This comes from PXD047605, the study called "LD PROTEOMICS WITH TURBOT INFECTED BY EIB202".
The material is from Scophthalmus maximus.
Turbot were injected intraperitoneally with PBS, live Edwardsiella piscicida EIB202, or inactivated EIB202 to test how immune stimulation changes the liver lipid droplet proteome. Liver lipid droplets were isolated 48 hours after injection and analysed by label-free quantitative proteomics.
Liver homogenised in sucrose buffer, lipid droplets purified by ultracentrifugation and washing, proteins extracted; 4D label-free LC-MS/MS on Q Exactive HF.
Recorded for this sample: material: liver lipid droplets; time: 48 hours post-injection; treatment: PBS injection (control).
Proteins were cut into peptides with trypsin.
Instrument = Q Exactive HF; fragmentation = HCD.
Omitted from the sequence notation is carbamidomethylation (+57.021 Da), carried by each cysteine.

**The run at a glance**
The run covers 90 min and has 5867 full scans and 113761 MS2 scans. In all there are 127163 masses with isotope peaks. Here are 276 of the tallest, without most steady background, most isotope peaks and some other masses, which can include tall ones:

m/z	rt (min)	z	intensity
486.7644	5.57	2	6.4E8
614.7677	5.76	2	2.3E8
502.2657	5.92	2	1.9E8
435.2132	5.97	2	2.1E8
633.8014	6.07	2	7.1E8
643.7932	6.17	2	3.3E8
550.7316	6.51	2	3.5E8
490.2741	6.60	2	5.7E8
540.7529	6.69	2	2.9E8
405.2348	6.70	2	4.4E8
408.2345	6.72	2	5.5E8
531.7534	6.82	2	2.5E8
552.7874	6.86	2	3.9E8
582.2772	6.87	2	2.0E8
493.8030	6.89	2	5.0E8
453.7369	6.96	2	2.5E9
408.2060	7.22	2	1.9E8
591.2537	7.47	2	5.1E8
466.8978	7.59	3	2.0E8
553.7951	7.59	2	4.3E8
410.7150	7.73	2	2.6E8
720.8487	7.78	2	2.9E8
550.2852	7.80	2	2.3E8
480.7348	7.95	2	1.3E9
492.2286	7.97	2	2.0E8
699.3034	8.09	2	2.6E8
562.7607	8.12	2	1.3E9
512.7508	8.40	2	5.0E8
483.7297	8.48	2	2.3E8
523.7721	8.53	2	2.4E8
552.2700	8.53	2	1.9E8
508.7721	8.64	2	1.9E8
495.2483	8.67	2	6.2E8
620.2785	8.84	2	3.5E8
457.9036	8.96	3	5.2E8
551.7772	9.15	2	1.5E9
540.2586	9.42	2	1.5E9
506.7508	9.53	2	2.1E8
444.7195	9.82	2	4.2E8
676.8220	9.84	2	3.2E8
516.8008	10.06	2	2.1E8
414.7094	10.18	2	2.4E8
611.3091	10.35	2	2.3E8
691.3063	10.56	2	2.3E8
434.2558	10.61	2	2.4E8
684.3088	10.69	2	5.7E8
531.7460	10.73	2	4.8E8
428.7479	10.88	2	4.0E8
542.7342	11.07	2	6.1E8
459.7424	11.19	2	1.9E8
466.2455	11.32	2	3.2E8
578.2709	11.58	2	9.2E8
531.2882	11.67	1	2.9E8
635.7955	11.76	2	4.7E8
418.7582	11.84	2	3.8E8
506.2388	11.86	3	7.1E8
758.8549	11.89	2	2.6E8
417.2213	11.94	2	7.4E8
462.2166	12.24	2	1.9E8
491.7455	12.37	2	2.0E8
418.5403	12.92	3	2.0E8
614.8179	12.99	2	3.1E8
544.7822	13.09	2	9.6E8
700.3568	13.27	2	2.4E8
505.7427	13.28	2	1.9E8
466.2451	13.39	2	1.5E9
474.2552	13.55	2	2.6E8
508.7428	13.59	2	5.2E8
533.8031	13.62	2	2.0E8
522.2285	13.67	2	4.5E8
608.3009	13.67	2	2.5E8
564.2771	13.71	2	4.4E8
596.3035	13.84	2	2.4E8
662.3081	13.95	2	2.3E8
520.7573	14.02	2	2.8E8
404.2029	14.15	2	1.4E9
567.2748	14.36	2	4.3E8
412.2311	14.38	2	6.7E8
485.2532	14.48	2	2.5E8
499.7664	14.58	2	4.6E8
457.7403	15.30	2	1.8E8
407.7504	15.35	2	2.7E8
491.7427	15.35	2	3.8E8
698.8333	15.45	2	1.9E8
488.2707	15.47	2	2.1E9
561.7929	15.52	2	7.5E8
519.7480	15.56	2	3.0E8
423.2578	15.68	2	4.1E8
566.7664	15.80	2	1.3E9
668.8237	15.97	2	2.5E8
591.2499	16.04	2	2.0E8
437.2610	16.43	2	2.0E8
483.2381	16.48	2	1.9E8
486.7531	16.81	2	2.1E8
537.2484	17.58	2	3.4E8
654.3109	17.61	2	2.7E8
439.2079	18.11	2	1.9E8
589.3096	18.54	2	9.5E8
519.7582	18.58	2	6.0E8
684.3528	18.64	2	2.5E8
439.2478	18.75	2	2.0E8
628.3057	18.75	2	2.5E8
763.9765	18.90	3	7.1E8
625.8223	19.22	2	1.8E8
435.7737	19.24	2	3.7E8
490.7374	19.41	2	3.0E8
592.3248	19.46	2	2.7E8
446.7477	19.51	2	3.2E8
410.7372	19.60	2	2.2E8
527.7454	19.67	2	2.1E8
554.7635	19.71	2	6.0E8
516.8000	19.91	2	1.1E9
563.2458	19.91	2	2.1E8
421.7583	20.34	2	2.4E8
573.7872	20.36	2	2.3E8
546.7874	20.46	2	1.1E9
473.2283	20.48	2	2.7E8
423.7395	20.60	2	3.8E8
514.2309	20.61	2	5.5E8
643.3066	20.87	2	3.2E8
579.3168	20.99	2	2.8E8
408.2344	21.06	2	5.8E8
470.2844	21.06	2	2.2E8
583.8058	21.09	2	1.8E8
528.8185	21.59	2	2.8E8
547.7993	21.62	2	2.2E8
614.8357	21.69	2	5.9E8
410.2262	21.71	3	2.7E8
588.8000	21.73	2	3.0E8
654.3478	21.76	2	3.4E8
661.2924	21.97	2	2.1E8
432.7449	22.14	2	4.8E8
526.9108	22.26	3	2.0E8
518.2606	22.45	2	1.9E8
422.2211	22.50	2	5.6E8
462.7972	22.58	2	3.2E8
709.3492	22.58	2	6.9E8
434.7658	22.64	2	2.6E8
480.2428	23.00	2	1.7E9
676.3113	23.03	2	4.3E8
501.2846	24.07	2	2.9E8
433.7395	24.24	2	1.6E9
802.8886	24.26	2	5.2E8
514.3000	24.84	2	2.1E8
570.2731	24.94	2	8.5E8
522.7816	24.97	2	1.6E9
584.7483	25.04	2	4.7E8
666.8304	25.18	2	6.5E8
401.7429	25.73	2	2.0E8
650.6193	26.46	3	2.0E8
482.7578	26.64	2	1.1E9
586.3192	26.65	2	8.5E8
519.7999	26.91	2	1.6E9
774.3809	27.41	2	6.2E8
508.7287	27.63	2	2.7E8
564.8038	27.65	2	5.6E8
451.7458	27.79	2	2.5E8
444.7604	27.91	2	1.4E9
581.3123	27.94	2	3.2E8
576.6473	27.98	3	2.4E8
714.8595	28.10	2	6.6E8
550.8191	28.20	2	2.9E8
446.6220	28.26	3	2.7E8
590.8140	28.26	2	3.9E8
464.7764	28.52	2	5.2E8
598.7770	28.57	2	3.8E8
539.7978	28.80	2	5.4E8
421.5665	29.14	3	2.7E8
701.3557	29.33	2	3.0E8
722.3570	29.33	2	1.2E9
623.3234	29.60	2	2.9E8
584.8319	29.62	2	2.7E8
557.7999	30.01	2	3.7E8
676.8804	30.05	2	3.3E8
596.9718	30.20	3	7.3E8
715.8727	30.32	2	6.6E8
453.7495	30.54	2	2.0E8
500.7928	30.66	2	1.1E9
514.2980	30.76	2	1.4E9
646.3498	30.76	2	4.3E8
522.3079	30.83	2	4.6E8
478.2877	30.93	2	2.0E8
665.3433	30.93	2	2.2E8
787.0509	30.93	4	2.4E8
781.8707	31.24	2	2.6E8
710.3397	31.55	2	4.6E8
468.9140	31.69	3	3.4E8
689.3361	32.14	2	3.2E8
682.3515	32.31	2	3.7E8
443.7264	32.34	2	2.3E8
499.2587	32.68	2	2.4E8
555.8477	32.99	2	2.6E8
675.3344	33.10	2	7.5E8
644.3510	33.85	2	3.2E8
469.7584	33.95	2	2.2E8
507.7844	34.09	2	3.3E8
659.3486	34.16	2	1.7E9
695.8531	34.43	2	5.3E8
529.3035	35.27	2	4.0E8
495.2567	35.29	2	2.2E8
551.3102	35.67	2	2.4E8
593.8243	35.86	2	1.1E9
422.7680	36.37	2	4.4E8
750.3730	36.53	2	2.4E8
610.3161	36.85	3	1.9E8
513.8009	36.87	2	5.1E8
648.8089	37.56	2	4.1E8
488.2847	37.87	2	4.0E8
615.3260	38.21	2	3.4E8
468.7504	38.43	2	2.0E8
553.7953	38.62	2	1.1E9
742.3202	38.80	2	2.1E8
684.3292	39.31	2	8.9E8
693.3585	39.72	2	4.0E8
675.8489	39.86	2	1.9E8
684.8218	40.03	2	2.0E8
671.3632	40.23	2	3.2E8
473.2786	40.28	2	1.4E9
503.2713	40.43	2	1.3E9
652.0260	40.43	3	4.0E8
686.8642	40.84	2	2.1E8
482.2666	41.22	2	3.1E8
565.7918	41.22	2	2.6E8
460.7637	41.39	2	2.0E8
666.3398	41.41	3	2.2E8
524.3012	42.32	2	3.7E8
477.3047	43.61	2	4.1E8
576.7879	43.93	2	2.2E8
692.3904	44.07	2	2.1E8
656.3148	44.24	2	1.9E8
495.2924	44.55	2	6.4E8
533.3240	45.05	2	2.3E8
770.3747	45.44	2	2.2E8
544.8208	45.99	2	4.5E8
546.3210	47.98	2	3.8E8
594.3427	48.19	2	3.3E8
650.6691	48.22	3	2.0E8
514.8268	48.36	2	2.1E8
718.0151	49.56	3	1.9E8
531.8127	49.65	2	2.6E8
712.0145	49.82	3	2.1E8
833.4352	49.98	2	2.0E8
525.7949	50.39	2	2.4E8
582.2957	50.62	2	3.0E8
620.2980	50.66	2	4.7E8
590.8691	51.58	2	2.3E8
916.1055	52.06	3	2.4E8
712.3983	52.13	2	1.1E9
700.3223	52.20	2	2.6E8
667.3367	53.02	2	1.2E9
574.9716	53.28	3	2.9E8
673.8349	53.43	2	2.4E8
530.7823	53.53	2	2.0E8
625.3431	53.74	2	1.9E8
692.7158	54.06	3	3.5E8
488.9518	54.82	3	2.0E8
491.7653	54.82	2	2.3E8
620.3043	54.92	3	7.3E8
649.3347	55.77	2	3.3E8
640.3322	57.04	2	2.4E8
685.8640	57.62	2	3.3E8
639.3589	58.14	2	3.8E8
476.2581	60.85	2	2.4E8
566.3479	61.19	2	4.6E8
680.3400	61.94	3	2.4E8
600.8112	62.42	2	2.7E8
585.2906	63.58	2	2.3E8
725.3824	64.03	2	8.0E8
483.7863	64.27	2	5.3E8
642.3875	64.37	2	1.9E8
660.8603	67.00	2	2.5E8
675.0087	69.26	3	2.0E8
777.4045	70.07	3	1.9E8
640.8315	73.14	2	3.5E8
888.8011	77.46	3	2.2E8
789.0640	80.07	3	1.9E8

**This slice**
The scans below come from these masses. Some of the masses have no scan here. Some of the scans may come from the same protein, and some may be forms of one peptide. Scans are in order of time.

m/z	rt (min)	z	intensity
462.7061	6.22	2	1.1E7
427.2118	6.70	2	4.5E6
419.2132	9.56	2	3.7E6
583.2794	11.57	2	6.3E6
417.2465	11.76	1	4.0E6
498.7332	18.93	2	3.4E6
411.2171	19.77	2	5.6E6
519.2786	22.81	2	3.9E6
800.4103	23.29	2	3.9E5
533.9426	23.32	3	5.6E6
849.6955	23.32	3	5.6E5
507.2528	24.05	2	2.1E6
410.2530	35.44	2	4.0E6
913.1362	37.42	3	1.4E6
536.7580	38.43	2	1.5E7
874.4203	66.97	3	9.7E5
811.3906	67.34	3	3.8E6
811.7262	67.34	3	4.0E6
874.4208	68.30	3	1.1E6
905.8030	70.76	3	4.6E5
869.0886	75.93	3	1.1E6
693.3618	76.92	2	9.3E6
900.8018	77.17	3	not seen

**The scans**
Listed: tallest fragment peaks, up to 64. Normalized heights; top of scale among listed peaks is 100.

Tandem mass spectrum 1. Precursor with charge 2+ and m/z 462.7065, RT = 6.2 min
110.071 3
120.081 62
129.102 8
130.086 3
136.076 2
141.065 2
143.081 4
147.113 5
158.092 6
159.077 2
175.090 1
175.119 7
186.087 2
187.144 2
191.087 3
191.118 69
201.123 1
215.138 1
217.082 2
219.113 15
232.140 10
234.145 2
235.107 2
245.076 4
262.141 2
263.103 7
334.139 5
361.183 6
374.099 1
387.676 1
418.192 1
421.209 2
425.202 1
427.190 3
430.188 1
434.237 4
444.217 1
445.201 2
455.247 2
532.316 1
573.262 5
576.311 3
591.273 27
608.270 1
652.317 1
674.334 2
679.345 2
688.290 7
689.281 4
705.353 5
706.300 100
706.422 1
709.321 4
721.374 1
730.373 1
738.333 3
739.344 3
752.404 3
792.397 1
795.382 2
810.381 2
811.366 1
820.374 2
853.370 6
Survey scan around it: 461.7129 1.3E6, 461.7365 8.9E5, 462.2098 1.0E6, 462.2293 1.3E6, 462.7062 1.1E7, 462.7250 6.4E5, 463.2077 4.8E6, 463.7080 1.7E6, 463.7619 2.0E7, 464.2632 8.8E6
Fragment annotation: 120.08 is F immonium, 158.09 is y1-NH3, 175.12 is y1, 191.12 is a2, 217.08 is int. DE-CO, 219.11 is b2, 232.14 is y2, 235.11 is int. FD-CO, 245.08 is int. DE, 263.10 is int. FD, 334.14 is b3, 361.18 is y3, 427.19 is y7++, 444.22 is y4-H2O, 445.20 is y4-NH3, 573.26 is y5-H2O, 591.27 is y5, 688.29 is y6-H2O, 706.30 is y6, 853.37 is y7
Assignment: AFDETEGR
How sure: 0.99
Source protein: Protein kinase C (F2P81_010470, A0A6A4SQX7)

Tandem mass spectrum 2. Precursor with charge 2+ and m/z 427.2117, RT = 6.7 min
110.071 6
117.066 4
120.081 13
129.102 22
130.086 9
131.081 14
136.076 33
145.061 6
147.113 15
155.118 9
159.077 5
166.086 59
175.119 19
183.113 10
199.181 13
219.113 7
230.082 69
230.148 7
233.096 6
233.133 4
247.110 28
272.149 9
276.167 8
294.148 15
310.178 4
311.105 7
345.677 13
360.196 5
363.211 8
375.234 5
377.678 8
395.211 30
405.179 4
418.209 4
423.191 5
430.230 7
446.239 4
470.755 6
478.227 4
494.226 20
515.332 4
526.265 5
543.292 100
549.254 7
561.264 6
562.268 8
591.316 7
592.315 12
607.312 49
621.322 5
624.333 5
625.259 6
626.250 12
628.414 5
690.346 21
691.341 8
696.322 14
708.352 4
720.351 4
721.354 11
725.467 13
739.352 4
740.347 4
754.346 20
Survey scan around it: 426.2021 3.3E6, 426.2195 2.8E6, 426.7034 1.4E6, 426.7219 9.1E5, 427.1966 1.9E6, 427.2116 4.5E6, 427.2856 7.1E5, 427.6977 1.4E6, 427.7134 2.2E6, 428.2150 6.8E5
Fragment annotation: 129.10 is y1-H2O, 130.09 is y1-NH3, 147.11 is y1, 183.11 is b2-CH4SO, 219.11 is a2, 230.15 is y2-CH4SO, 247.11 is b2, 294.15 is y2, 345.68 is y6-CH4SO++, 360.20 is b3, 377.68 is y6++, 395.21 is p-CH4SO++, 405.18 is y3-H2O, 418.21 is p-H2O++, 423.19 is y3, 430.23 is y4-CH4SO, 494.23 is y4, 607.31 is y5, 690.35 is y6-CH4SO, 754.35 is y6
Assignment: VM[Oxidation]LAEM[Oxidation]K
How sure: 0.99
Source protein: Protein kinase C (F2P81_010470, A0A6A4SQX7)

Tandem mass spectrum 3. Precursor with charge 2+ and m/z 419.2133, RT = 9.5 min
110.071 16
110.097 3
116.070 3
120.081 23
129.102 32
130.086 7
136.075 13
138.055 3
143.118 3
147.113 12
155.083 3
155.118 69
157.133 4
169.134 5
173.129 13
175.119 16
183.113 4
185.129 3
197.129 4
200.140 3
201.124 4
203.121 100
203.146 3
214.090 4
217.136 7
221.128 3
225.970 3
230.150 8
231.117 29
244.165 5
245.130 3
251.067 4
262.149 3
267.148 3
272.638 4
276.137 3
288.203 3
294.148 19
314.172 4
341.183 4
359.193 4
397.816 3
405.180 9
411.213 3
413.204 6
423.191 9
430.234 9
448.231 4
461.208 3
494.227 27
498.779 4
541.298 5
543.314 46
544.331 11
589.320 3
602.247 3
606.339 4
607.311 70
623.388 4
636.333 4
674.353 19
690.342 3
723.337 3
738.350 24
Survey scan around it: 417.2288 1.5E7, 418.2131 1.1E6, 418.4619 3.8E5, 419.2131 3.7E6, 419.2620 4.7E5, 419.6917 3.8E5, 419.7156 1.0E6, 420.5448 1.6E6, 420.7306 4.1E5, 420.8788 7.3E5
Against scan 2, the neutral mass is about 16.00 Da lighter. Shared peaks include scan 2's y1, y2, y3, y4 and y5. Moved by the same mass: that scan's b2 to 231.12, y6 to 738.35.
Fragment annotation: 129.10 is y1-H2O, 130.09 is y1-NH3, 147.11 is y1, 157.13 is int. LA-CO, 185.13 is int. LA, 203.12 is a2, 217.14 is int. ML-CO, 230.15 is y2-CH4SO, 231.12 is b2, 245.13 is int. ML, 276.14 is y2-H2O, 294.15 is y2, 314.17 is int. LAE, 359.19 is y3-CH4SO, 405.18 is y3-H2O, 423.19 is y3, 461.21 is int. LAEM[Oxidation], 494.23 is y4, 543.31 is y5-CH4SO, 607.31 is y5, 674.35 is y6-CH4SO, 738.35 is y6
Assignment: VMLAEM[Oxidation]K
How sure: 0.99
Source protein: Protein kinase C (F2P81_010470, A0A6A4SQX7)

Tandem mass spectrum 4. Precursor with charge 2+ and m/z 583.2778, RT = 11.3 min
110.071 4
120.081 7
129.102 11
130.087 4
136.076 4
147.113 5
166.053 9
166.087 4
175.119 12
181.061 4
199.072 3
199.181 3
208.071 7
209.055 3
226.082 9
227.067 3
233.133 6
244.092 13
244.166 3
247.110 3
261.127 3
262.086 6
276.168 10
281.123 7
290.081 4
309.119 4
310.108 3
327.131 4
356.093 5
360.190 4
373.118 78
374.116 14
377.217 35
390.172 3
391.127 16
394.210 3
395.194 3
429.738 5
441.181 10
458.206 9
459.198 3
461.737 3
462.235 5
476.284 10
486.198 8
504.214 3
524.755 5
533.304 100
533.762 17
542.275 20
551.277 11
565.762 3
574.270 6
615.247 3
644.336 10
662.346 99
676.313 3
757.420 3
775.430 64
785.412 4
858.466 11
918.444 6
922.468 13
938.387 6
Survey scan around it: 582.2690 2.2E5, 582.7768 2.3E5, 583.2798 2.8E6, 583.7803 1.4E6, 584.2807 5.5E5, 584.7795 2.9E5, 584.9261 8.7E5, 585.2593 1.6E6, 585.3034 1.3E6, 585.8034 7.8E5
Fragment annotation: 175.12 is y1, 226.08 is b2-H2O, 227.07 is b2-NH3, 233.13 is int. M[Oxidation]L-CO, 244.09 is b2, 261.13 is int. M[Oxidation]L, 262.09 is int. NM[Oxidation], 276.17 is y2, 327.13 is b3-CH4SO, 360.19 is y3-NH3, 373.12 is b3-H2O, 377.22 is y3, 390.17 is int. M[Oxidation]LE, 391.13 is b3, 429.74 is y8-CH4SO++, 461.74 is y8++, 476.28 is y4, 486.20 is b4-H2O, 504.21 is b4, 533.30 is y5, 551.28 is p-CH4SO++, 574.27 is p-H2O++, 615.25 is b5-H2O, 644.34 is y6-H2O, 662.35 is y6, 757.42 is y7-H2O, 775.43 is y7, 858.47 is y8-CH4SO, 922.47 is y8
Assignment: ENM[Oxidation]LEGVTTR
How sure: 0.99
Source protein: Protein kinase C (F2P81_010470, A0A6A4SQX7)

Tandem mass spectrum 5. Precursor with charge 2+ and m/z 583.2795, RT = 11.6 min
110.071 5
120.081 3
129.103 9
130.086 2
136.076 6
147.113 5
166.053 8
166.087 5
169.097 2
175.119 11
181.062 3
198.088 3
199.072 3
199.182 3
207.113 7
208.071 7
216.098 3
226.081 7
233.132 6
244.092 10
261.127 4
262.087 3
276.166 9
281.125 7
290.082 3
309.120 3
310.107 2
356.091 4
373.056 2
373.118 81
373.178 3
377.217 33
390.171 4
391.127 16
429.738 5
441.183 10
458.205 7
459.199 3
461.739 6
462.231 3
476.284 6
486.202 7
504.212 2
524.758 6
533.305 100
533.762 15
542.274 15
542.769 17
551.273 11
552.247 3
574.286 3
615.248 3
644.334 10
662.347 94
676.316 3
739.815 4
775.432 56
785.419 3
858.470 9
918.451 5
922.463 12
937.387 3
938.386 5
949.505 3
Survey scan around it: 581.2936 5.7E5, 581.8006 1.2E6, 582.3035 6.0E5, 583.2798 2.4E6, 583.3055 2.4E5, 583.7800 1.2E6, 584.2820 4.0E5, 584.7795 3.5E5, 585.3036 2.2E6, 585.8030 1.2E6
The same precursor as scan 4 and at about the same time. The peaks in common include that scan's y2, y3, y4, y5, y6, y7, y8 and y8++.
Fragment annotation: 175.12 is y1, 216.10 is a2, 226.08 is b2-H2O, 233.13 is int. M[Oxidation]L-CO, 244.09 is b2, 261.13 is int. M[Oxidation]L, 262.09 is int. NM[Oxidation], 276.17 is y2, 373.12 is b3-H2O, 377.22 is y3, 390.17 is int. M[Oxidation]LE, 391.13 is b3, 429.74 is y8-CH4SO++, 461.74 is y8++, 476.28 is y4, 486.20 is b4-H2O, 504.21 is b4, 533.31 is y5, 615.25 is b5-H2O, 644.33 is y6-H2O, 662.35 is y6, 775.43 is y7, 858.47 is y8-CH4SO, 922.46 is y8
Assignment: ENM[Oxidation]LEGVTTR
How sure: 0.99
Source protein: Protein kinase C (F2P81_010470, A0A6A4SQX7)

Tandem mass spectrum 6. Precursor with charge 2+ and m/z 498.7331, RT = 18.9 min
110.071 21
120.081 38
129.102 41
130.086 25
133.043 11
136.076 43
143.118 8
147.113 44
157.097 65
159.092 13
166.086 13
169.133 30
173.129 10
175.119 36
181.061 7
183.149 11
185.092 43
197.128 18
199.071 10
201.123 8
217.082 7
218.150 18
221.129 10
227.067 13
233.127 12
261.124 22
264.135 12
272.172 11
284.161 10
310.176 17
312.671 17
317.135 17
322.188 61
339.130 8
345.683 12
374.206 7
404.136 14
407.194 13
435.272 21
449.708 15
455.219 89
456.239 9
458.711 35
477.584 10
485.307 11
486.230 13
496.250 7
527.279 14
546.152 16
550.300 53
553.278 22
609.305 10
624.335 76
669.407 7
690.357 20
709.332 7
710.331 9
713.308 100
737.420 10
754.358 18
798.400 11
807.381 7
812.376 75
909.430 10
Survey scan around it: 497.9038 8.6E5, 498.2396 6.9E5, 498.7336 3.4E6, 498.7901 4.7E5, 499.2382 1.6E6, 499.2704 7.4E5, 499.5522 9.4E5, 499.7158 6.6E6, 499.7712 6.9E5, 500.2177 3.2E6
Fragment annotation: 129.10 is y1-H2O, 130.09 is y1-NH3, 133.04 is C(cam) immonium, 136.08 is Y immonium, 147.11 is y1, 157.10 is a2, 159.09 is W immonium, 185.09 is b2, 284.16 is b3, 310.18 is y2, 404.14 is int. CGW, 455.22 is y7++, 553.28 is y4, 713.31 is y5, 812.38 is y6, 909.43 is y7
Assignment: SPVCGWYK
How sure: 0.99
Source protein: Protein kinase C (F2P81_010470, A0A6A4SQX7)

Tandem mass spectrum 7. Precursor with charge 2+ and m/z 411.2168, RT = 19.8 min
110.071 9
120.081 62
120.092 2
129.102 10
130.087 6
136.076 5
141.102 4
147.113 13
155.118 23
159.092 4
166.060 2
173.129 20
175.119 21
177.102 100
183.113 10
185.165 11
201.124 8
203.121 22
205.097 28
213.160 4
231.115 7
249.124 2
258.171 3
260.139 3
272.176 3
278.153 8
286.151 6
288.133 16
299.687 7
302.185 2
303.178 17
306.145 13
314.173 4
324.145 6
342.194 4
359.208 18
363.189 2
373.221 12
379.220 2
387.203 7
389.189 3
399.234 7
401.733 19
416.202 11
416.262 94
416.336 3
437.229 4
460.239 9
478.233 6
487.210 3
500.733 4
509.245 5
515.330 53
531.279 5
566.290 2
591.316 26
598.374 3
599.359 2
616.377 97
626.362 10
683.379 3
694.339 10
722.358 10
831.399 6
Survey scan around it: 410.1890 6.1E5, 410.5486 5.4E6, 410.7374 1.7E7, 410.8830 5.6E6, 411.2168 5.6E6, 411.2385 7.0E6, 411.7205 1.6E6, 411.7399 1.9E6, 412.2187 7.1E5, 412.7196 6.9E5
Against scan 3, this peptide measures about 15.99 Da lighter. Recurring here: scan 3's b2 and y1. Shifted by that mass: scan 3's y2 to 278.15, y4 to 478.23, y5 to 591.32, y6 to 722.36.
Fragment annotation: 129.10 is y1-H2O, 130.09 is y1-NH3, 147.11 is y1, 203.12 is a2, 231.12 is b2, 278.15 is y2, 389.19 is y3-H2O, 478.23 is y4, 591.32 is y5, 722.36 is y6
Assignment: VMLAEMK
How sure: 0.90
Source protein: Protein kinase C (F2P81_010470, A0A6A4SQX7)
Looks chimeric with: GFTVIQR/2 at m/z 410.74, with 175.12 is y1, 205.10 is b2, 303.18 is y2, 306.15 is b3, 416.26 is y3, 515.33 is y4, 616.38 is y5

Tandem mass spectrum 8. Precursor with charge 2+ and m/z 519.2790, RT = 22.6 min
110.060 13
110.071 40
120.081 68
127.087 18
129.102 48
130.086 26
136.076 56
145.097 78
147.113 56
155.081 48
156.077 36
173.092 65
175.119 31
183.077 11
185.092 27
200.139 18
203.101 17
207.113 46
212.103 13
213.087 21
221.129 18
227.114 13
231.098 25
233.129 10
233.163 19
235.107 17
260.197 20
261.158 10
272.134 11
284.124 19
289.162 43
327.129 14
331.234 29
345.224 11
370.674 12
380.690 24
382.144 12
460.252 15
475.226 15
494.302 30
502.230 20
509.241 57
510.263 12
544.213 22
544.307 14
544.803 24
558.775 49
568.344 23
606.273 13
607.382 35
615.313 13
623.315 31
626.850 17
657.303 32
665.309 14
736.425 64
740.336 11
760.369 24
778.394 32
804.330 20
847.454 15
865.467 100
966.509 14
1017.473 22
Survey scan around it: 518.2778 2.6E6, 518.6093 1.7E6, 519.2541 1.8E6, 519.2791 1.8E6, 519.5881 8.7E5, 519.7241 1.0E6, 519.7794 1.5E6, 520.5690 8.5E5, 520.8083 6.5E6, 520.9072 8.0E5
Fragment annotation: 129.10 is y1-H2O, 130.09 is y1-NH3, 136.08 is Y immonium, 145.10 is a2, 147.11 is y1, 155.08 is b2-H2O, 173.09 is b2, 260.20 is y2, 284.12 is b3-H2O, 331.23 is y3, 494.30 is y4, 607.38 is y5, 736.43 is y6, 847.45 is y7-H2O, 865.47 is y7, 966.51 is y8
Assignment: ATEELYAIK
How sure: 0.99
Source protein: Protein kinase C (F2P81_010470, A0A6A4SQX7)

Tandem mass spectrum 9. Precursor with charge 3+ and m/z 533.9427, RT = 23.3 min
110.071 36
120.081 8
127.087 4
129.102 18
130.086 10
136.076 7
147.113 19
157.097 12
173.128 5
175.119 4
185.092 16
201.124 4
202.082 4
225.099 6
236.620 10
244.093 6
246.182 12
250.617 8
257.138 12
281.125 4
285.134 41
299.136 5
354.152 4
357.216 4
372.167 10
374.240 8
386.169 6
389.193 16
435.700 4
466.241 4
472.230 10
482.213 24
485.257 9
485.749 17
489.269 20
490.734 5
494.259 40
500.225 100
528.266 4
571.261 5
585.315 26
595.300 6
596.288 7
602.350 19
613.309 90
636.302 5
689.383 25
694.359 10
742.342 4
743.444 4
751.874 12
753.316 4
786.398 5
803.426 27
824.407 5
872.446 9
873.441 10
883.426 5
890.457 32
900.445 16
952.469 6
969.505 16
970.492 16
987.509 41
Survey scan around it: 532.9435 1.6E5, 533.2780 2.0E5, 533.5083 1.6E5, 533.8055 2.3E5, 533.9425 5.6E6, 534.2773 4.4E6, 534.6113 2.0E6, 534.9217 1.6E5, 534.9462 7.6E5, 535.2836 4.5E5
Fragment annotation: 110.07 is H immonium, 120.08 is F immonium, 129.10 is y1-H2O, 130.09 is y1-NH3, 147.11 is y1, 157.10 is int. PS-CO, 173.13 is int. SL-CO, 185.09 is int. PS, 201.12 is int. SL, 202.08 is int. SN, 244.09 is int. DQ, 246.18 is y2, 250.62 is b4++, 257.14 is a2, 281.13 is int. PSN-H2O, 285.13 is b2, 299.14 is int. PSN, 354.15 is b3-H2O, 357.22 is y3-NH3, 372.17 is b3, 374.24 is y3, 386.17 is int. PSNS, 472.23 is a4, 482.21 is b4-H2O, 485.26 is y9-H2O++, 485.75 is y9-NH3++, 489.27 is y4, 490.73 is b9-H2O++, 494.26 is y9++, 500.23 is b4, 528.27 is p-NH3+++, 585.32 is a5, 595.30 is b5-H2O, 596.29 is b5-NH3, 602.35 is y5, 613.31 is b5, 689.38 is y6, 786.40 is y7-NH3, 803.43 is y7, 872.45 is y8-H2O, 890.46 is y8, 969.51 is y9-H2O, 970.49 is y9-NH3, 987.51 is y9
Assignment: HFSQLPSNSLDQVK
How sure: 0.99
Source protein: Protein kinase C (F2P81_010470, A0A6A4SQX7)

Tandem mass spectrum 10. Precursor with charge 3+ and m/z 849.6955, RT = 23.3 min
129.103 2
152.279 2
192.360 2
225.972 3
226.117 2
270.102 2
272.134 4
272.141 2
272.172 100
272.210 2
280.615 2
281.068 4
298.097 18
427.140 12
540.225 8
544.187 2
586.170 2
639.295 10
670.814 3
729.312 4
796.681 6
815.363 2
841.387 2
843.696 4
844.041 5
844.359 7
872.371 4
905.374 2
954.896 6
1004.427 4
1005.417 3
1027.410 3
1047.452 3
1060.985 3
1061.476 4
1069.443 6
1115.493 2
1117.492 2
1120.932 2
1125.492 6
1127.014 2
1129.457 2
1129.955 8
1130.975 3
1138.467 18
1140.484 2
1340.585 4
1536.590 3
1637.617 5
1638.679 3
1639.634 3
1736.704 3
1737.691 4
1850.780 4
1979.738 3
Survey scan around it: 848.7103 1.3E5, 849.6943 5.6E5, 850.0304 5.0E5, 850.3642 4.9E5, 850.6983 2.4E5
Fragment annotation: 226.12 is int. PGA, 270.10 is a2, 272.17 is y2, 298.10 is b2, 427.14 is b3, 540.23 is b4, 544.19 is int. PDTDD, 639.30 is b5, 670.81 is y13++, 815.36 is y7, 843.70 is p-H2O+++, 872.37 is y8, 954.90 is y17++, 1004.43 is y18++, 1047.45 is b8, 1060.99 is y19++, 1115.49 is y10, 1125.49 is y20++, 1129.46 is b20-H2O++, 1129.96 is b20-NH3++, 1138.47 is b20++, 1340.59 is y13
Assignment: CHELVTFCCPGADKGPDTDDPR
How sure: 0.90
Source protein: Protein kinase C (F2P81_010470, A0A6A4SQX7)

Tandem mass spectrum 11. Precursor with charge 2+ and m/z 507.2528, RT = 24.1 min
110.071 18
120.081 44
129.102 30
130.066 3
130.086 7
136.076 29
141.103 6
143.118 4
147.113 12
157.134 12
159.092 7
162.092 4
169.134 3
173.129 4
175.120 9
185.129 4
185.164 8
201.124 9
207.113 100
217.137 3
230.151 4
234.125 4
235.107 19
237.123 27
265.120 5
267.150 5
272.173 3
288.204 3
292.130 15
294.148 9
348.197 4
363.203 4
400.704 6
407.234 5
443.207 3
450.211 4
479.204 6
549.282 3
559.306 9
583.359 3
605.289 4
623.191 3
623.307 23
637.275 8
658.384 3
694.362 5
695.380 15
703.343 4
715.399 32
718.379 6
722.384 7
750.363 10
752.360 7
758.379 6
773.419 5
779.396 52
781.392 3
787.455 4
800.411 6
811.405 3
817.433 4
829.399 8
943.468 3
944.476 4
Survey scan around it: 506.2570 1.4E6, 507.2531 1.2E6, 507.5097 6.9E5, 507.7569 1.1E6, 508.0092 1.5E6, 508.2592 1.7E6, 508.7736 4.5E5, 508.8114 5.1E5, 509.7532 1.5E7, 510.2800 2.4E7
Fragment annotation: 120.08 is F immonium, 129.10 is y1-H2O, 130.09 is y1-NH3, 147.11 is y1, 207.11 is a2, 230.15 is y2-CH4SO, 235.11 is b2, 292.13 is b3, 294.15 is y2, 407.23 is y3, 559.31 is y5-CH4SO, 623.31 is y5, 715.40 is y7-CH4SO, 779.40 is y7
Assignment: SFGVSELM[Oxidation]K
How sure: 0.99
Source protein: Protein kinase C (F2P81_010470, A0A6A4SQX7)

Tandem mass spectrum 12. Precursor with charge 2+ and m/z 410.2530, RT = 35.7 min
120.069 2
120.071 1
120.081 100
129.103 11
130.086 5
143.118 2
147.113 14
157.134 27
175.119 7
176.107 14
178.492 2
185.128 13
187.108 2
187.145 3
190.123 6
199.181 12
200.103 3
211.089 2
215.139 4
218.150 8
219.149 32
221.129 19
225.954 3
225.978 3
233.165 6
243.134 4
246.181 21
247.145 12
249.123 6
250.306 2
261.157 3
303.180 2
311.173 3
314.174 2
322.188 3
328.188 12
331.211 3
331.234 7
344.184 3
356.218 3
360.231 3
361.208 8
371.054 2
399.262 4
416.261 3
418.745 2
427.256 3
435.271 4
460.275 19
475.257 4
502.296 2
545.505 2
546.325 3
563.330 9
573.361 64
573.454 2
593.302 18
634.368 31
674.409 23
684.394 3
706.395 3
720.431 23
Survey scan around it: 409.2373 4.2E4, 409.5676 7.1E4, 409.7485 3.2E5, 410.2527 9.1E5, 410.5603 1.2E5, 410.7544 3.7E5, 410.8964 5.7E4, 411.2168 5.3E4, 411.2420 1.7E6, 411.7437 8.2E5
Fragment annotation: 120.08 is F immonium, 129.10 is y1-H2O, 130.09 is y1-NH3, 147.11 is y1, 157.13 is int. LA-CO, 185.13 is int. LA, 215.14 is int. EL-CO, 219.15 is a2, 243.13 is int. EL, 247.15 is b2, 314.17 is int. LAE, 360.23 is b3, 427.26 is int. LAEL, 460.28 is y4, 573.36 is y5, 720.43 is y6
Assignment: VFLAELK
How sure: 0.40
Source protein: a variant or close relative of Protein kinase C (F2P81_010470, A0A6A4SQX7), if the peptide is right

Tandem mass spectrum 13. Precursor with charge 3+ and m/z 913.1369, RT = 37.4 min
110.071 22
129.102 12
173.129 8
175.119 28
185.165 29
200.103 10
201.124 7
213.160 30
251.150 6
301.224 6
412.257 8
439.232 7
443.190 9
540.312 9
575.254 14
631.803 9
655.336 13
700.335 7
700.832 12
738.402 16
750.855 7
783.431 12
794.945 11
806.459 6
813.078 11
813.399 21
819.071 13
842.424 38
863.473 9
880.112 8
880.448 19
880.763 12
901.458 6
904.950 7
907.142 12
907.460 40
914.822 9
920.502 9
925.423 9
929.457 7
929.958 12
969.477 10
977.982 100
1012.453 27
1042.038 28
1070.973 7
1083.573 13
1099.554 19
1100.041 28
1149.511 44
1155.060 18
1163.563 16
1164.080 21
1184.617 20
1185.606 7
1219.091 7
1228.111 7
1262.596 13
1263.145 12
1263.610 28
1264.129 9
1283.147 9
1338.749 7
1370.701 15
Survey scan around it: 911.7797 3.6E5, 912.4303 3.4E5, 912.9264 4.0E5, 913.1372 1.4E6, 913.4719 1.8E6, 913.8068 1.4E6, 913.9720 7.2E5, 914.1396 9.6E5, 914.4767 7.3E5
Fragment annotation: 110.07 is H immonium, 173.13 is int. TV-CO, 175.12 is y1, 185.17 is a2, 200.10 is int. AQ, 201.12 is int. TV, 213.16 is b2, 251.15 is int. HL, 412.26 is b4, 443.19 is int. AQQD, 540.31 is b5, 575.25 is y9++, 631.80 is y10++, 655.34 is b6, 700.34 is y11++, 700.83 is y11++ iso1, 738.40 is b13++, 750.86 is y12++, 783.43 is b7, 794.95 is b14++, 863.47 is b15++, 880.11 is y22+++, 880.45 is y22+++ iso1, 907.14 is p-H2O+++, 907.46 is p-NH3+++, 925.42 is y7, 929.46 is y15++, 929.96 is y15++ iso1, 969.48 is y16-NH3++, 977.98 is y16++, 1012.45 is y8, 1042.04 is y17++, 1099.55 is y18++, 1149.51 is y9, 1155.06 is y19-NH3++, 1163.56 is y19++, 1219.09 is y20-NH3++, 1262.60 is y10, 1263.15 is y21++, 1338.75 is b12
Assignment: VLAQQDKPPFLTHLHSCFQTVDR
How sure: 0.99
Source protein: Protein kinase C (F2P81_010470, A0A6A4SQX7)

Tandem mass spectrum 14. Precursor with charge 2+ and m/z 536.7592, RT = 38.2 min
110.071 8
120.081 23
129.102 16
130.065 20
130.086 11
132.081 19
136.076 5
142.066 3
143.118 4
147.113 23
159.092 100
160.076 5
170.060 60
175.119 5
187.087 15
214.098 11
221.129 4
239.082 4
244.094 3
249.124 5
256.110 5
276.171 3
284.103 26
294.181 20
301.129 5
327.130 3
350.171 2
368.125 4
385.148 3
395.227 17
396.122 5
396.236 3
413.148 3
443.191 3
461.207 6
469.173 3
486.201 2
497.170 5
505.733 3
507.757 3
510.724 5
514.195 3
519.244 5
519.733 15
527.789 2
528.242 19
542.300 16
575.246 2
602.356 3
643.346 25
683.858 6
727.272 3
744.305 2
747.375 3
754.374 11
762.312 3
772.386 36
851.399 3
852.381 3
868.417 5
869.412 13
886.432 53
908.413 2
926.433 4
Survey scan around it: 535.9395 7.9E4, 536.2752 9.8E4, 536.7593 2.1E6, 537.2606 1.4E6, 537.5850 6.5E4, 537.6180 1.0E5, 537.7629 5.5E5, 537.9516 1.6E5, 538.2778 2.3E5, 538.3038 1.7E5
Fragment annotation: 120.08 is F immonium, 129.10 is y1-H2O, 130.09 is y1-NH3, 147.11 is y1, 159.09 is W immonium, 221.13 is int. TF-CO, 244.09 is int. NE, 249.12 is int. TF, 276.17 is y2-H2O, 284.10 is b2-NH3, 294.18 is y2, 301.13 is b2, 350.17 is int. TFT, 395.23 is y3, 413.15 is b3-NH3, 514.20 is b4-NH3, 528.24 is p-NH3++, 542.30 is y4, 643.35 is y5, 754.37 is y6-H2O, 762.31 is b6-NH3, 772.39 is y6, 868.42 is y7-H2O, 869.41 is y7-NH3, 886.43 is y7
Assignment: WNETFTFK
How sure: 0.99
Source protein: Protein kinase C (F2P81_010470, A0A6A4SQX7)

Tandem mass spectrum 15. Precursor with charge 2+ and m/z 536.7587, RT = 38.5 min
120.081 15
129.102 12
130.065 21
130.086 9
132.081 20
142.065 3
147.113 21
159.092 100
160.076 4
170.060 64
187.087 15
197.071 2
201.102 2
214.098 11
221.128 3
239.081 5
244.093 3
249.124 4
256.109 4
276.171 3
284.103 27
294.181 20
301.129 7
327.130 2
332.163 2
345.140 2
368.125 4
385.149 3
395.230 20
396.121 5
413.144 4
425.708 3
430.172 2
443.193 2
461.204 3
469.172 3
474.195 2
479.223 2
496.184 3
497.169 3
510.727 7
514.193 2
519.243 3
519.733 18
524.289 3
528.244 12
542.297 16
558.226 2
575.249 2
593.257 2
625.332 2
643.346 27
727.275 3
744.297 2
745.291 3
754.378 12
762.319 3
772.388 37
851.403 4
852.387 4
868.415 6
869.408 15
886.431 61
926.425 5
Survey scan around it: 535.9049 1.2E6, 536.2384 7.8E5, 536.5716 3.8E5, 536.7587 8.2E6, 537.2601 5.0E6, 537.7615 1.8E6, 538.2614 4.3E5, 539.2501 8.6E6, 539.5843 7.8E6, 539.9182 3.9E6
Same precursor as scan 14 and at about the same time. Recurring here: that scan's b2, y1, y2, y3, y4, y5, y6 and y7.
Fragment annotation: 120.08 is F immonium, 129.10 is y1-H2O, 130.09 is y1-NH3, 147.11 is y1, 159.09 is W immonium, 221.13 is int. TF-CO, 244.09 is int. NE, 249.12 is int. TF, 276.17 is y2-H2O, 284.10 is b2-NH3, 294.18 is y2, 301.13 is b2, 327.13 is int. NET-H2O, 345.14 is int. NET, 395.23 is y3, 413.14 is b3-NH3, 430.17 is b3, 514.19 is b4-NH3, 524.29 is y4-H2O, 528.24 is p-NH3++, 542.30 is y4, 625.33 is y5-H2O, 643.35 is y5, 754.38 is y6-H2O, 772.39 is y6, 868.42 is y7-H2O, 869.41 is y7-NH3, 886.43 is y7
Assignment: WNETFTFK
How sure: 0.99
Source protein: Protein kinase C (F2P81_010470, A0A6A4SQX7)

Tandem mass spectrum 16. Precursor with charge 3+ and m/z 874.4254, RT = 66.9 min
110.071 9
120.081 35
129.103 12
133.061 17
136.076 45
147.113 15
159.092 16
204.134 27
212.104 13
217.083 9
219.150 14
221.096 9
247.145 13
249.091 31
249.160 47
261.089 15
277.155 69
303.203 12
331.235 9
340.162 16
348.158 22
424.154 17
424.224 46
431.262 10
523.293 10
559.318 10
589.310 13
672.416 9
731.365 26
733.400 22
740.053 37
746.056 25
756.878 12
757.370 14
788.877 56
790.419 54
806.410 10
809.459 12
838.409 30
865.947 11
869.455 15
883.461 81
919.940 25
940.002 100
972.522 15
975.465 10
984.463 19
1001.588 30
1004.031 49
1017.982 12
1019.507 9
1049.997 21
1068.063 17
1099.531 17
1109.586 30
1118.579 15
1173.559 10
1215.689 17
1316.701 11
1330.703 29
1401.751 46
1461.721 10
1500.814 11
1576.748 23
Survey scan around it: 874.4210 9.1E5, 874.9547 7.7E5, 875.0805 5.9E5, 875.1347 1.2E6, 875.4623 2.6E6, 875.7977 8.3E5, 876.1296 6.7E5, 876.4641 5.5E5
Fragment annotation: 110.07 is H immonium, 120.08 is F immonium, 129.10 is y1-H2O, 136.08 is Y immonium, 147.11 is y1, 204.13 is y2, 219.15 is int. FV-CO, 247.15 is int. FV, 249.16 is a2, 261.09 is int. ME, 277.16 is b2, 303.20 is y3, 424.15 is int. MEY, 424.22 is b3, 431.26 is y4, 523.29 is b4, 559.32 is y5, 731.37 is y13++, 756.88 is y14-CH4SO++, 788.88 is y14++, 806.41 is y15-CH4SO++, 809.46 is y7, 838.41 is y15++, 919.94 is y16++, 972.52 is y8, 975.47 is y17-H2O++, 984.46 is y17++, 1461.72 is y13, 1576.75 is y14
Assignment: LYFVMEYVN[Deamidated]GGDLM[Oxidation]YHIQQVGK
How sure: 0.90
Source protein: Protein kinase C (F2P81_010470, A0A6A4SQX7)

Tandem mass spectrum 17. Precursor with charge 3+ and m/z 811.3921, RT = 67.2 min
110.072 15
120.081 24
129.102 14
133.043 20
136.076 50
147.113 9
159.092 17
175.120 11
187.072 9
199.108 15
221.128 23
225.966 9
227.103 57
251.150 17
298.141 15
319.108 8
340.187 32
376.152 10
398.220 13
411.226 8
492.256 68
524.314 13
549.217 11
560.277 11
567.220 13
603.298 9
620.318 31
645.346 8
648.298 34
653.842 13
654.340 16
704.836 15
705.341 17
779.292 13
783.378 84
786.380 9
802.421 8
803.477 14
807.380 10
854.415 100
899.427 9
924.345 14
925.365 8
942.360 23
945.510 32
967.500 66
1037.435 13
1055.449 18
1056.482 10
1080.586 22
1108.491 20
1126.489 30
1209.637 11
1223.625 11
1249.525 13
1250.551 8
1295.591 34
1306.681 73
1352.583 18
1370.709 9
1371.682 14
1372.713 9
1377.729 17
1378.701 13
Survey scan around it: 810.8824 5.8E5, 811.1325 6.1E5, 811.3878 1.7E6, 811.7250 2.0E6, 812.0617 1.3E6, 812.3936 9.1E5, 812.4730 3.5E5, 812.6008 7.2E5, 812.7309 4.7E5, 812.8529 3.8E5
Fragment annotation: 120.08 is F immonium, 133.04 is C(cam) immonium, 136.08 is Y immonium, 175.12 is y1, 199.11 is int. TP, 221.13 is a2, 227.10 is int. PE, 298.14 is int. APE, 319.11 is int. CGT, 340.19 is int. PEI, 376.15 is int. PDY, 411.23 is int. IAPE, 492.26 is y4, 549.22 is b5-H2O, 567.22 is b5, 620.32 is y5, 653.84 is y11++, 654.34 is y11++ iso1, 783.38 is y6, 854.42 is y7, 942.36 is b8, 967.50 is y8, 1037.44 is b9-H2O, 1055.45 is b9, 1080.59 is y9, 1126.49 is b10, 1209.64 is y10, 1306.68 is y11, 1352.58 is b12, 1377.73 is y12
Assignment: TFCGTPDYIAPEIIAYQPYGR
How sure: 0.99
Source protein: Protein kinase C (F2P81_010470, A0A6A4SQX7)

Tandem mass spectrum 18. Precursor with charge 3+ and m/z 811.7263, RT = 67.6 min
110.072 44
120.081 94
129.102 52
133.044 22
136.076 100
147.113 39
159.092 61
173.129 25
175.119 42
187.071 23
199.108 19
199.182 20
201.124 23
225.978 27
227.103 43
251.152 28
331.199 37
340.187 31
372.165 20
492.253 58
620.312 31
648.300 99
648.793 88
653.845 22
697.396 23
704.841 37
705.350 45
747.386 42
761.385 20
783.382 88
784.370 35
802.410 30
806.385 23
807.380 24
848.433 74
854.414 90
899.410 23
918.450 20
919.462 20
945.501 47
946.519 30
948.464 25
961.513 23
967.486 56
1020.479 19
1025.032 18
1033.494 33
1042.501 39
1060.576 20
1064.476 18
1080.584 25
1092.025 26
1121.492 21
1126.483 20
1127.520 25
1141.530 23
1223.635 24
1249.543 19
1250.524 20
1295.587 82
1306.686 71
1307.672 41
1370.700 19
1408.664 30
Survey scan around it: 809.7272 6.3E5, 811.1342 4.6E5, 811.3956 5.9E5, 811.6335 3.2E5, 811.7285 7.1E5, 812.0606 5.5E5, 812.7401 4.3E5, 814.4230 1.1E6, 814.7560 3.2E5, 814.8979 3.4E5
Fragment annotation: 120.08 is F immonium, 133.04 is C(cam) immonium, 136.08 is Y immonium, 175.12 is y1, 340.19 is int. PEI, 492.25 is y4, 620.31 is y5, 653.85 is y11++, 783.38 is y6, 854.41 is y7, 967.49 is y8, 1080.58 is y9, 1126.48 is b10, 1306.69 is y11
Assignment: TFCGTPDYIAPEIIAYQPYGR picked at isotope +1
How sure: 0.90
Source protein: Protein kinase C (F2P81_010470, A0A6A4SQX7)

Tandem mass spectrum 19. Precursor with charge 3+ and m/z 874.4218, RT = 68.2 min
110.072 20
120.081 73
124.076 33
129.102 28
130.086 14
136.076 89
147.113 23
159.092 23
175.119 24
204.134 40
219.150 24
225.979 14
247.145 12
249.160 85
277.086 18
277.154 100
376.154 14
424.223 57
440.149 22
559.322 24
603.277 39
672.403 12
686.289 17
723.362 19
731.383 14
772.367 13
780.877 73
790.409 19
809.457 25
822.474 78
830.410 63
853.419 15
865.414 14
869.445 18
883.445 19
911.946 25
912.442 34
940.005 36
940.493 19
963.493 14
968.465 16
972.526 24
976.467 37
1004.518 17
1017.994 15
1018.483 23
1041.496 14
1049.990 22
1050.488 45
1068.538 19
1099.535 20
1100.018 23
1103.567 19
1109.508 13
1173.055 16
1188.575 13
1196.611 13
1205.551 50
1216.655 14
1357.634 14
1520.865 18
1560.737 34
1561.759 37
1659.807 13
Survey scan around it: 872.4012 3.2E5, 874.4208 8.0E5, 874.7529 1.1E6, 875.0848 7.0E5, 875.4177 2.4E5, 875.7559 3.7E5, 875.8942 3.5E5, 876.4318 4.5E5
The same precursor as scan 16. A modification may sit on another residue here, which would move the fragments between the two sites. The peaks in common include scan 16's b2, b3, y1, y2, y5, y7 and y8.
Fragment annotation: 110.07 is H immonium, 120.08 is F immonium, 129.10 is y1-H2O, 130.09 is y1-NH3, 136.08 is Y immonium, 147.11 is y1, 204.13 is y2, 219.15 is int. FV-CO, 247.15 is int. FV, 249.16 is a2, 277.09 is int. M[Oxidation]E, 277.15 is b2, 376.15 is int. VM[Oxidation]E, 424.22 is b3, 440.15 is int. M[Oxidation]EY, 559.32 is y5, 672.40 is y6, 723.36 is y13++, 772.37 is y14-NH3++, 780.88 is y14++, 809.46 is y7, 830.41 is y15++, 911.95 is y16++, 912.44 is y16++ iso1, 972.53 is y8, 976.47 is y17++, 1049.99 is y18++, 1050.49 is y18++ iso1, 1099.54 is y19++, 1103.57 is y9, 1173.06 is y20++, 1216.66 is y10, 1560.74 is y14, 1659.81 is y15
Assignment: LYFVM[Oxidation]EYVN[Deamidated]GGDLMYHIQQVGK
How sure: 0.99
Source protein: Protein kinase C (F2P81_010470, A0A6A4SQX7)

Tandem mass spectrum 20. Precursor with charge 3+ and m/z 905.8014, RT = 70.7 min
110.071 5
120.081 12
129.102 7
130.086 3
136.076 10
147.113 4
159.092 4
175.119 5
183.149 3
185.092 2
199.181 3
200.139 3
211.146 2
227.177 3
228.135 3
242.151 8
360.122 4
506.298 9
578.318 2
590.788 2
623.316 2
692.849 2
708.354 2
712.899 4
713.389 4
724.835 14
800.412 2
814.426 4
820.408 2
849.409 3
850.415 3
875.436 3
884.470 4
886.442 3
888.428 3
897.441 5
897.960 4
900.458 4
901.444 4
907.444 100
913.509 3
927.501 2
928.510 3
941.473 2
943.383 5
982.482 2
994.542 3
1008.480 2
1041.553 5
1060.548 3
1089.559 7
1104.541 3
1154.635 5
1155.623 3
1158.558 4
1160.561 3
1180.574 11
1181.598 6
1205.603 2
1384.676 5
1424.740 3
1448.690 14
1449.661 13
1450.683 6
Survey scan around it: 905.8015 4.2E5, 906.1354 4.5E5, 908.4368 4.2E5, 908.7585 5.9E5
Fragment annotation: 129.10 is y1-H2O, 130.09 is y1-NH3, 136.08 is Y immonium, 147.11 is y1, 242.15 is b2, 360.12 is int. PM[Oxidation]D, 506.30 is y4, 708.35 is y6, 724.84 is y13++, 814.43 is b8, 884.47 is p-CH4SO+++, 886.44 is y16-NH3++, 927.50 is b9, 928.51 is b9 iso1, 1041.55 is b10, 1089.56 is y10, 1154.64 is b11, 1384.68 is y13-CH4SO, 1448.69 is y13
Assignment: LQVTVSEGINLIPM[Oxidation]DPNGLSDPYVK
How sure: 0.90
Source protein: Protein kinase C (F2P81_010470, A0A6A4SQX7)

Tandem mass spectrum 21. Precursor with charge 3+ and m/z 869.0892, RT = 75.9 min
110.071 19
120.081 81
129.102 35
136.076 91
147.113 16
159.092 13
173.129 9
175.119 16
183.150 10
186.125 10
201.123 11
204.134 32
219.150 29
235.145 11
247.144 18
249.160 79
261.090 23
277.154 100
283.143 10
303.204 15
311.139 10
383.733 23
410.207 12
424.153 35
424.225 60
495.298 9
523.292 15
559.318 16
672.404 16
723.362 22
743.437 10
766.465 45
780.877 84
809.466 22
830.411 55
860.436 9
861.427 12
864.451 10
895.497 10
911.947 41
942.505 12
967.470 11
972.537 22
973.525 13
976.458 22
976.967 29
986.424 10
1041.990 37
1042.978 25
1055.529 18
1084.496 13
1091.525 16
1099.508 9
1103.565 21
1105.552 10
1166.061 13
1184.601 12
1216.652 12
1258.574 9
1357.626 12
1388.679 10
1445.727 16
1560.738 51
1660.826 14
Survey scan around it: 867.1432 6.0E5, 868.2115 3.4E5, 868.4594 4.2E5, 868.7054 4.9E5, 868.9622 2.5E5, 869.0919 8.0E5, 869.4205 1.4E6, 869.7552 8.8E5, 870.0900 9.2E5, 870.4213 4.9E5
Against scan 19, the neutral mass is about 16.00 Da lighter. The peaks in common include scan 19's y9, y10, y13++, y14, y14++, y15++, y16++ and y17++. Shifted by that mass, divided by the ion's charge: that scan's y18++ to 1041.99, y19++ to 1091.53.
Fragment annotation: 110.07 is H immonium, 120.08 is F immonium, 129.10 is y1-H2O, 136.08 is Y immonium, 147.11 is y1, 186.13 is y2-H2O, 204.13 is y2, 219.15 is int. FV-CO, 247.14 is int. FV, 249.16 is a2, 261.09 is int. ME, 277.15 is b2, 283.14 is int. YF-CO, 303.20 is y3, 311.14 is int. YF, 410.21 is int. YFV, 424.15 is int. MEY, 424.23 is b3, 495.30 is a4, 523.29 is b4, 559.32 is y5, 672.40 is y6, 723.36 is y13++, 780.88 is y14++, 809.47 is y7, 830.41 is y15++, 911.95 is y16++, 967.47 is y17-H2O++, 972.54 is y8, 976.46 is y17++, 976.97 is y17++ iso1, 1041.99 is y18++, 1091.53 is y19++, 1103.57 is y9, 1216.65 is y10, 1388.68 is y12, 1445.73 is y13, 1560.74 is y14
Assignment: LYFVMEYVN[Deamidated]GGDLMYHIQQVGK
How sure: 0.99
Source protein: Protein kinase C (F2P81_010470, A0A6A4SQX7)

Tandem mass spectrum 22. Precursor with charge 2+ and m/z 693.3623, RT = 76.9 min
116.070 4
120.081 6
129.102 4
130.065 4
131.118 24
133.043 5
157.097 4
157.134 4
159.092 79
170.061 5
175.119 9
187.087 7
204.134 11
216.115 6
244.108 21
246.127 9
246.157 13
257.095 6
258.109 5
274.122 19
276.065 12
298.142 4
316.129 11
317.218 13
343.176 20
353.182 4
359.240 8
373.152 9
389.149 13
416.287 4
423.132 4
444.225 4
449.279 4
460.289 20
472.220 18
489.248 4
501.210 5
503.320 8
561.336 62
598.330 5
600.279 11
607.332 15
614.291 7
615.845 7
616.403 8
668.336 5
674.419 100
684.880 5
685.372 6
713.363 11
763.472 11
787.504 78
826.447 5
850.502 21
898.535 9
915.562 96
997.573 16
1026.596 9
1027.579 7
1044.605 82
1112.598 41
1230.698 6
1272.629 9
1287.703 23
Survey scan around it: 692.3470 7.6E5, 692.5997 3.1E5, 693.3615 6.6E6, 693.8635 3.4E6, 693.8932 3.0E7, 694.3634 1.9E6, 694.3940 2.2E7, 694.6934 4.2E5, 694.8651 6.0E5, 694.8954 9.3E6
Fragment annotation: 120.08 is F immonium, 129.10 is y1-H2O, 133.04 is C(cam) immonium, 204.13 is y2, 246.13 is a2, 274.12 is b2, 317.22 is y3, 389.15 is b3, 416.29 is y4, 503.32 is y5, 616.40 is y6, 763.47 is y7, 850.50 is y8, 997.57 is y9, 1112.60 is y10, 1272.63 is y11
Assignment: LCDFSFLSVLGK
How sure: 0.99
Source protein: Protein kinase C (F2P81_010470, A0A6A4SQX7)

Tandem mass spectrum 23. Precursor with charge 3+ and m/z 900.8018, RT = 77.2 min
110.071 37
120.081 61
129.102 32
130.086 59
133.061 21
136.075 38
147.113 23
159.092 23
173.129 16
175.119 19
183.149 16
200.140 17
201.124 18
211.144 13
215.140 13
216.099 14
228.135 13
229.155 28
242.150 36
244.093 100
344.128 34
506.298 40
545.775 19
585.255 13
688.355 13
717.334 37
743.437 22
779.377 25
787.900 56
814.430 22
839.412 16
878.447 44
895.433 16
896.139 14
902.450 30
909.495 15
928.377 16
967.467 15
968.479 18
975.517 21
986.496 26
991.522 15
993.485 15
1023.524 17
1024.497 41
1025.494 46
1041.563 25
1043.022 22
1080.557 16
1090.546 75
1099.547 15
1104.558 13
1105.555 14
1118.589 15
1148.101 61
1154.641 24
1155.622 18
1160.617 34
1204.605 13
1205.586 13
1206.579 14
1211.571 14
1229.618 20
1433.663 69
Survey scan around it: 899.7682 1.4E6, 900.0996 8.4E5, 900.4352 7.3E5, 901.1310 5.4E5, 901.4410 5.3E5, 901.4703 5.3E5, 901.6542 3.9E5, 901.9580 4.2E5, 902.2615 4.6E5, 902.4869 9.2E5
Against scan 20, this peptide measures about 15.00 Da lighter. Shared peaks include scan 20's b2, b8, b10, b11, y1 and y4. Shifted by that mass, divided by the ion's charge: scan 20's y13 to 1433.66, y13++ to 717.33.
Fragment annotation: 129.10 is y1-H2O, 130.09 is y1-NH3, 136.08 is Y immonium, 147.11 is y1, 229.16 is y2-NH3, 242.15 is b2, 344.13 is int. PMD, 506.30 is y4, 545.78 is y10++, 585.26 is int. PN[Deamidated]GLSD, 717.33 is y13++, 814.43 is b8, 909.50 is b9-H2O, 993.49 is y9, 1041.56 is b10, 1090.55 is y10, 1154.64 is b11, 1433.66 is y13
Assignment: LQVTVSEGINLIPMDPN[Deamidated]GLSDPYVK
How sure: 0.90
Source protein: Protein kinase C (F2P81_010470, A0A6A4SQX7)

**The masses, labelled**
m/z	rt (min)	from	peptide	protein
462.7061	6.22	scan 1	AFDETEGR	Protein kinase C (A0A6A4SQX7)
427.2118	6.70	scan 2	VM[Oxidation]LAEM[Oxidation]K	Protein kinase C (A0A6A4SQX7)
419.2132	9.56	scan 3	VMLAEM[Oxidation]K	Protein kinase C (A0A6A4SQX7)
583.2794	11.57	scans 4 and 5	ENM[Oxidation]LEGVTTR	Protein kinase C (A0A6A4SQX7)
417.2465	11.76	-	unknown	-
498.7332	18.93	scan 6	SPVCGWYK	Protein kinase C (A0A6A4SQX7)
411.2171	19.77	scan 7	VMLAEMK	Protein kinase C (A0A6A4SQX7)
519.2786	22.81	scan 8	ATEELYAIK	Protein kinase C (A0A6A4SQX7)
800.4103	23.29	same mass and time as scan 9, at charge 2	HFSQLPSNSLDQVK	Protein kinase C (A0A6A4SQX7)
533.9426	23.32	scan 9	HFSQLPSNSLDQVK	Protein kinase C (A0A6A4SQX7)
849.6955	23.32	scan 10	CHELVTFCCPGADKGPDTDDPR	Protein kinase C (A0A6A4SQX7)
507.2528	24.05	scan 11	SFGVSELM[Oxidation]K	Protein kinase C (A0A6A4SQX7)
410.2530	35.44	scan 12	VFLAELK (only a guess)	a variant or close relative of Protein kinase C (A0A6A4SQX7), if the peptide is right
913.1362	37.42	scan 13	VLAQQDKPPFLTHLHSCFQTVDR	Protein kinase C (A0A6A4SQX7)
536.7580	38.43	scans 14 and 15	WNETFTFK	Protein kinase C (A0A6A4SQX7)
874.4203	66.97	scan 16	LYFVMEYVN[Deamidated]GGDLM[Oxidation]YHIQQVGK	Protein kinase C (A0A6A4SQX7)
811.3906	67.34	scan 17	TFCGTPDYIAPEIIAYQPYGR	Protein kinase C (A0A6A4SQX7)
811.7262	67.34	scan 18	TFCGTPDYIAPEIIAYQPYGR picked at isotope +1	Protein kinase C (A0A6A4SQX7)
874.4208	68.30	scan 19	LYFVM[Oxidation]EYVN[Deamidated]GGDLMYHIQQVGK	Protein kinase C (A0A6A4SQX7)
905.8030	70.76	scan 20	LQVTVSEGINLIPM[Oxidation]DPNGLSDPYVK	Protein kinase C (A0A6A4SQX7)
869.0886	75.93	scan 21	LYFVMEYVN[Deamidated]GGDLMYHIQQVGK	Protein kinase C (A0A6A4SQX7)
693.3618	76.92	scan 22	LCDFSFLSVLGK	Protein kinase C (A0A6A4SQX7)
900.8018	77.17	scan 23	LQVTVSEGINLIPMDPN[Deamidated]GLSDPYVK	Protein kinase C (A0A6A4SQX7)

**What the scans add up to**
- Scans 1, 2, 3, 4, 5, 6, 7, 8, 9, 10, 11, 13, 14, 15, 16, 17, 18, 19, 20, 21, 22 and 23: 14 peptides of Protein kinase C (F2P81_010470, A0A6A4SQX7). These scans cover residues 76-97, 171-195, 221-228, 258-274, 313-346, 352-367, 389-433 and 486-516 of its 671 residues. Scan 12 may belong here too.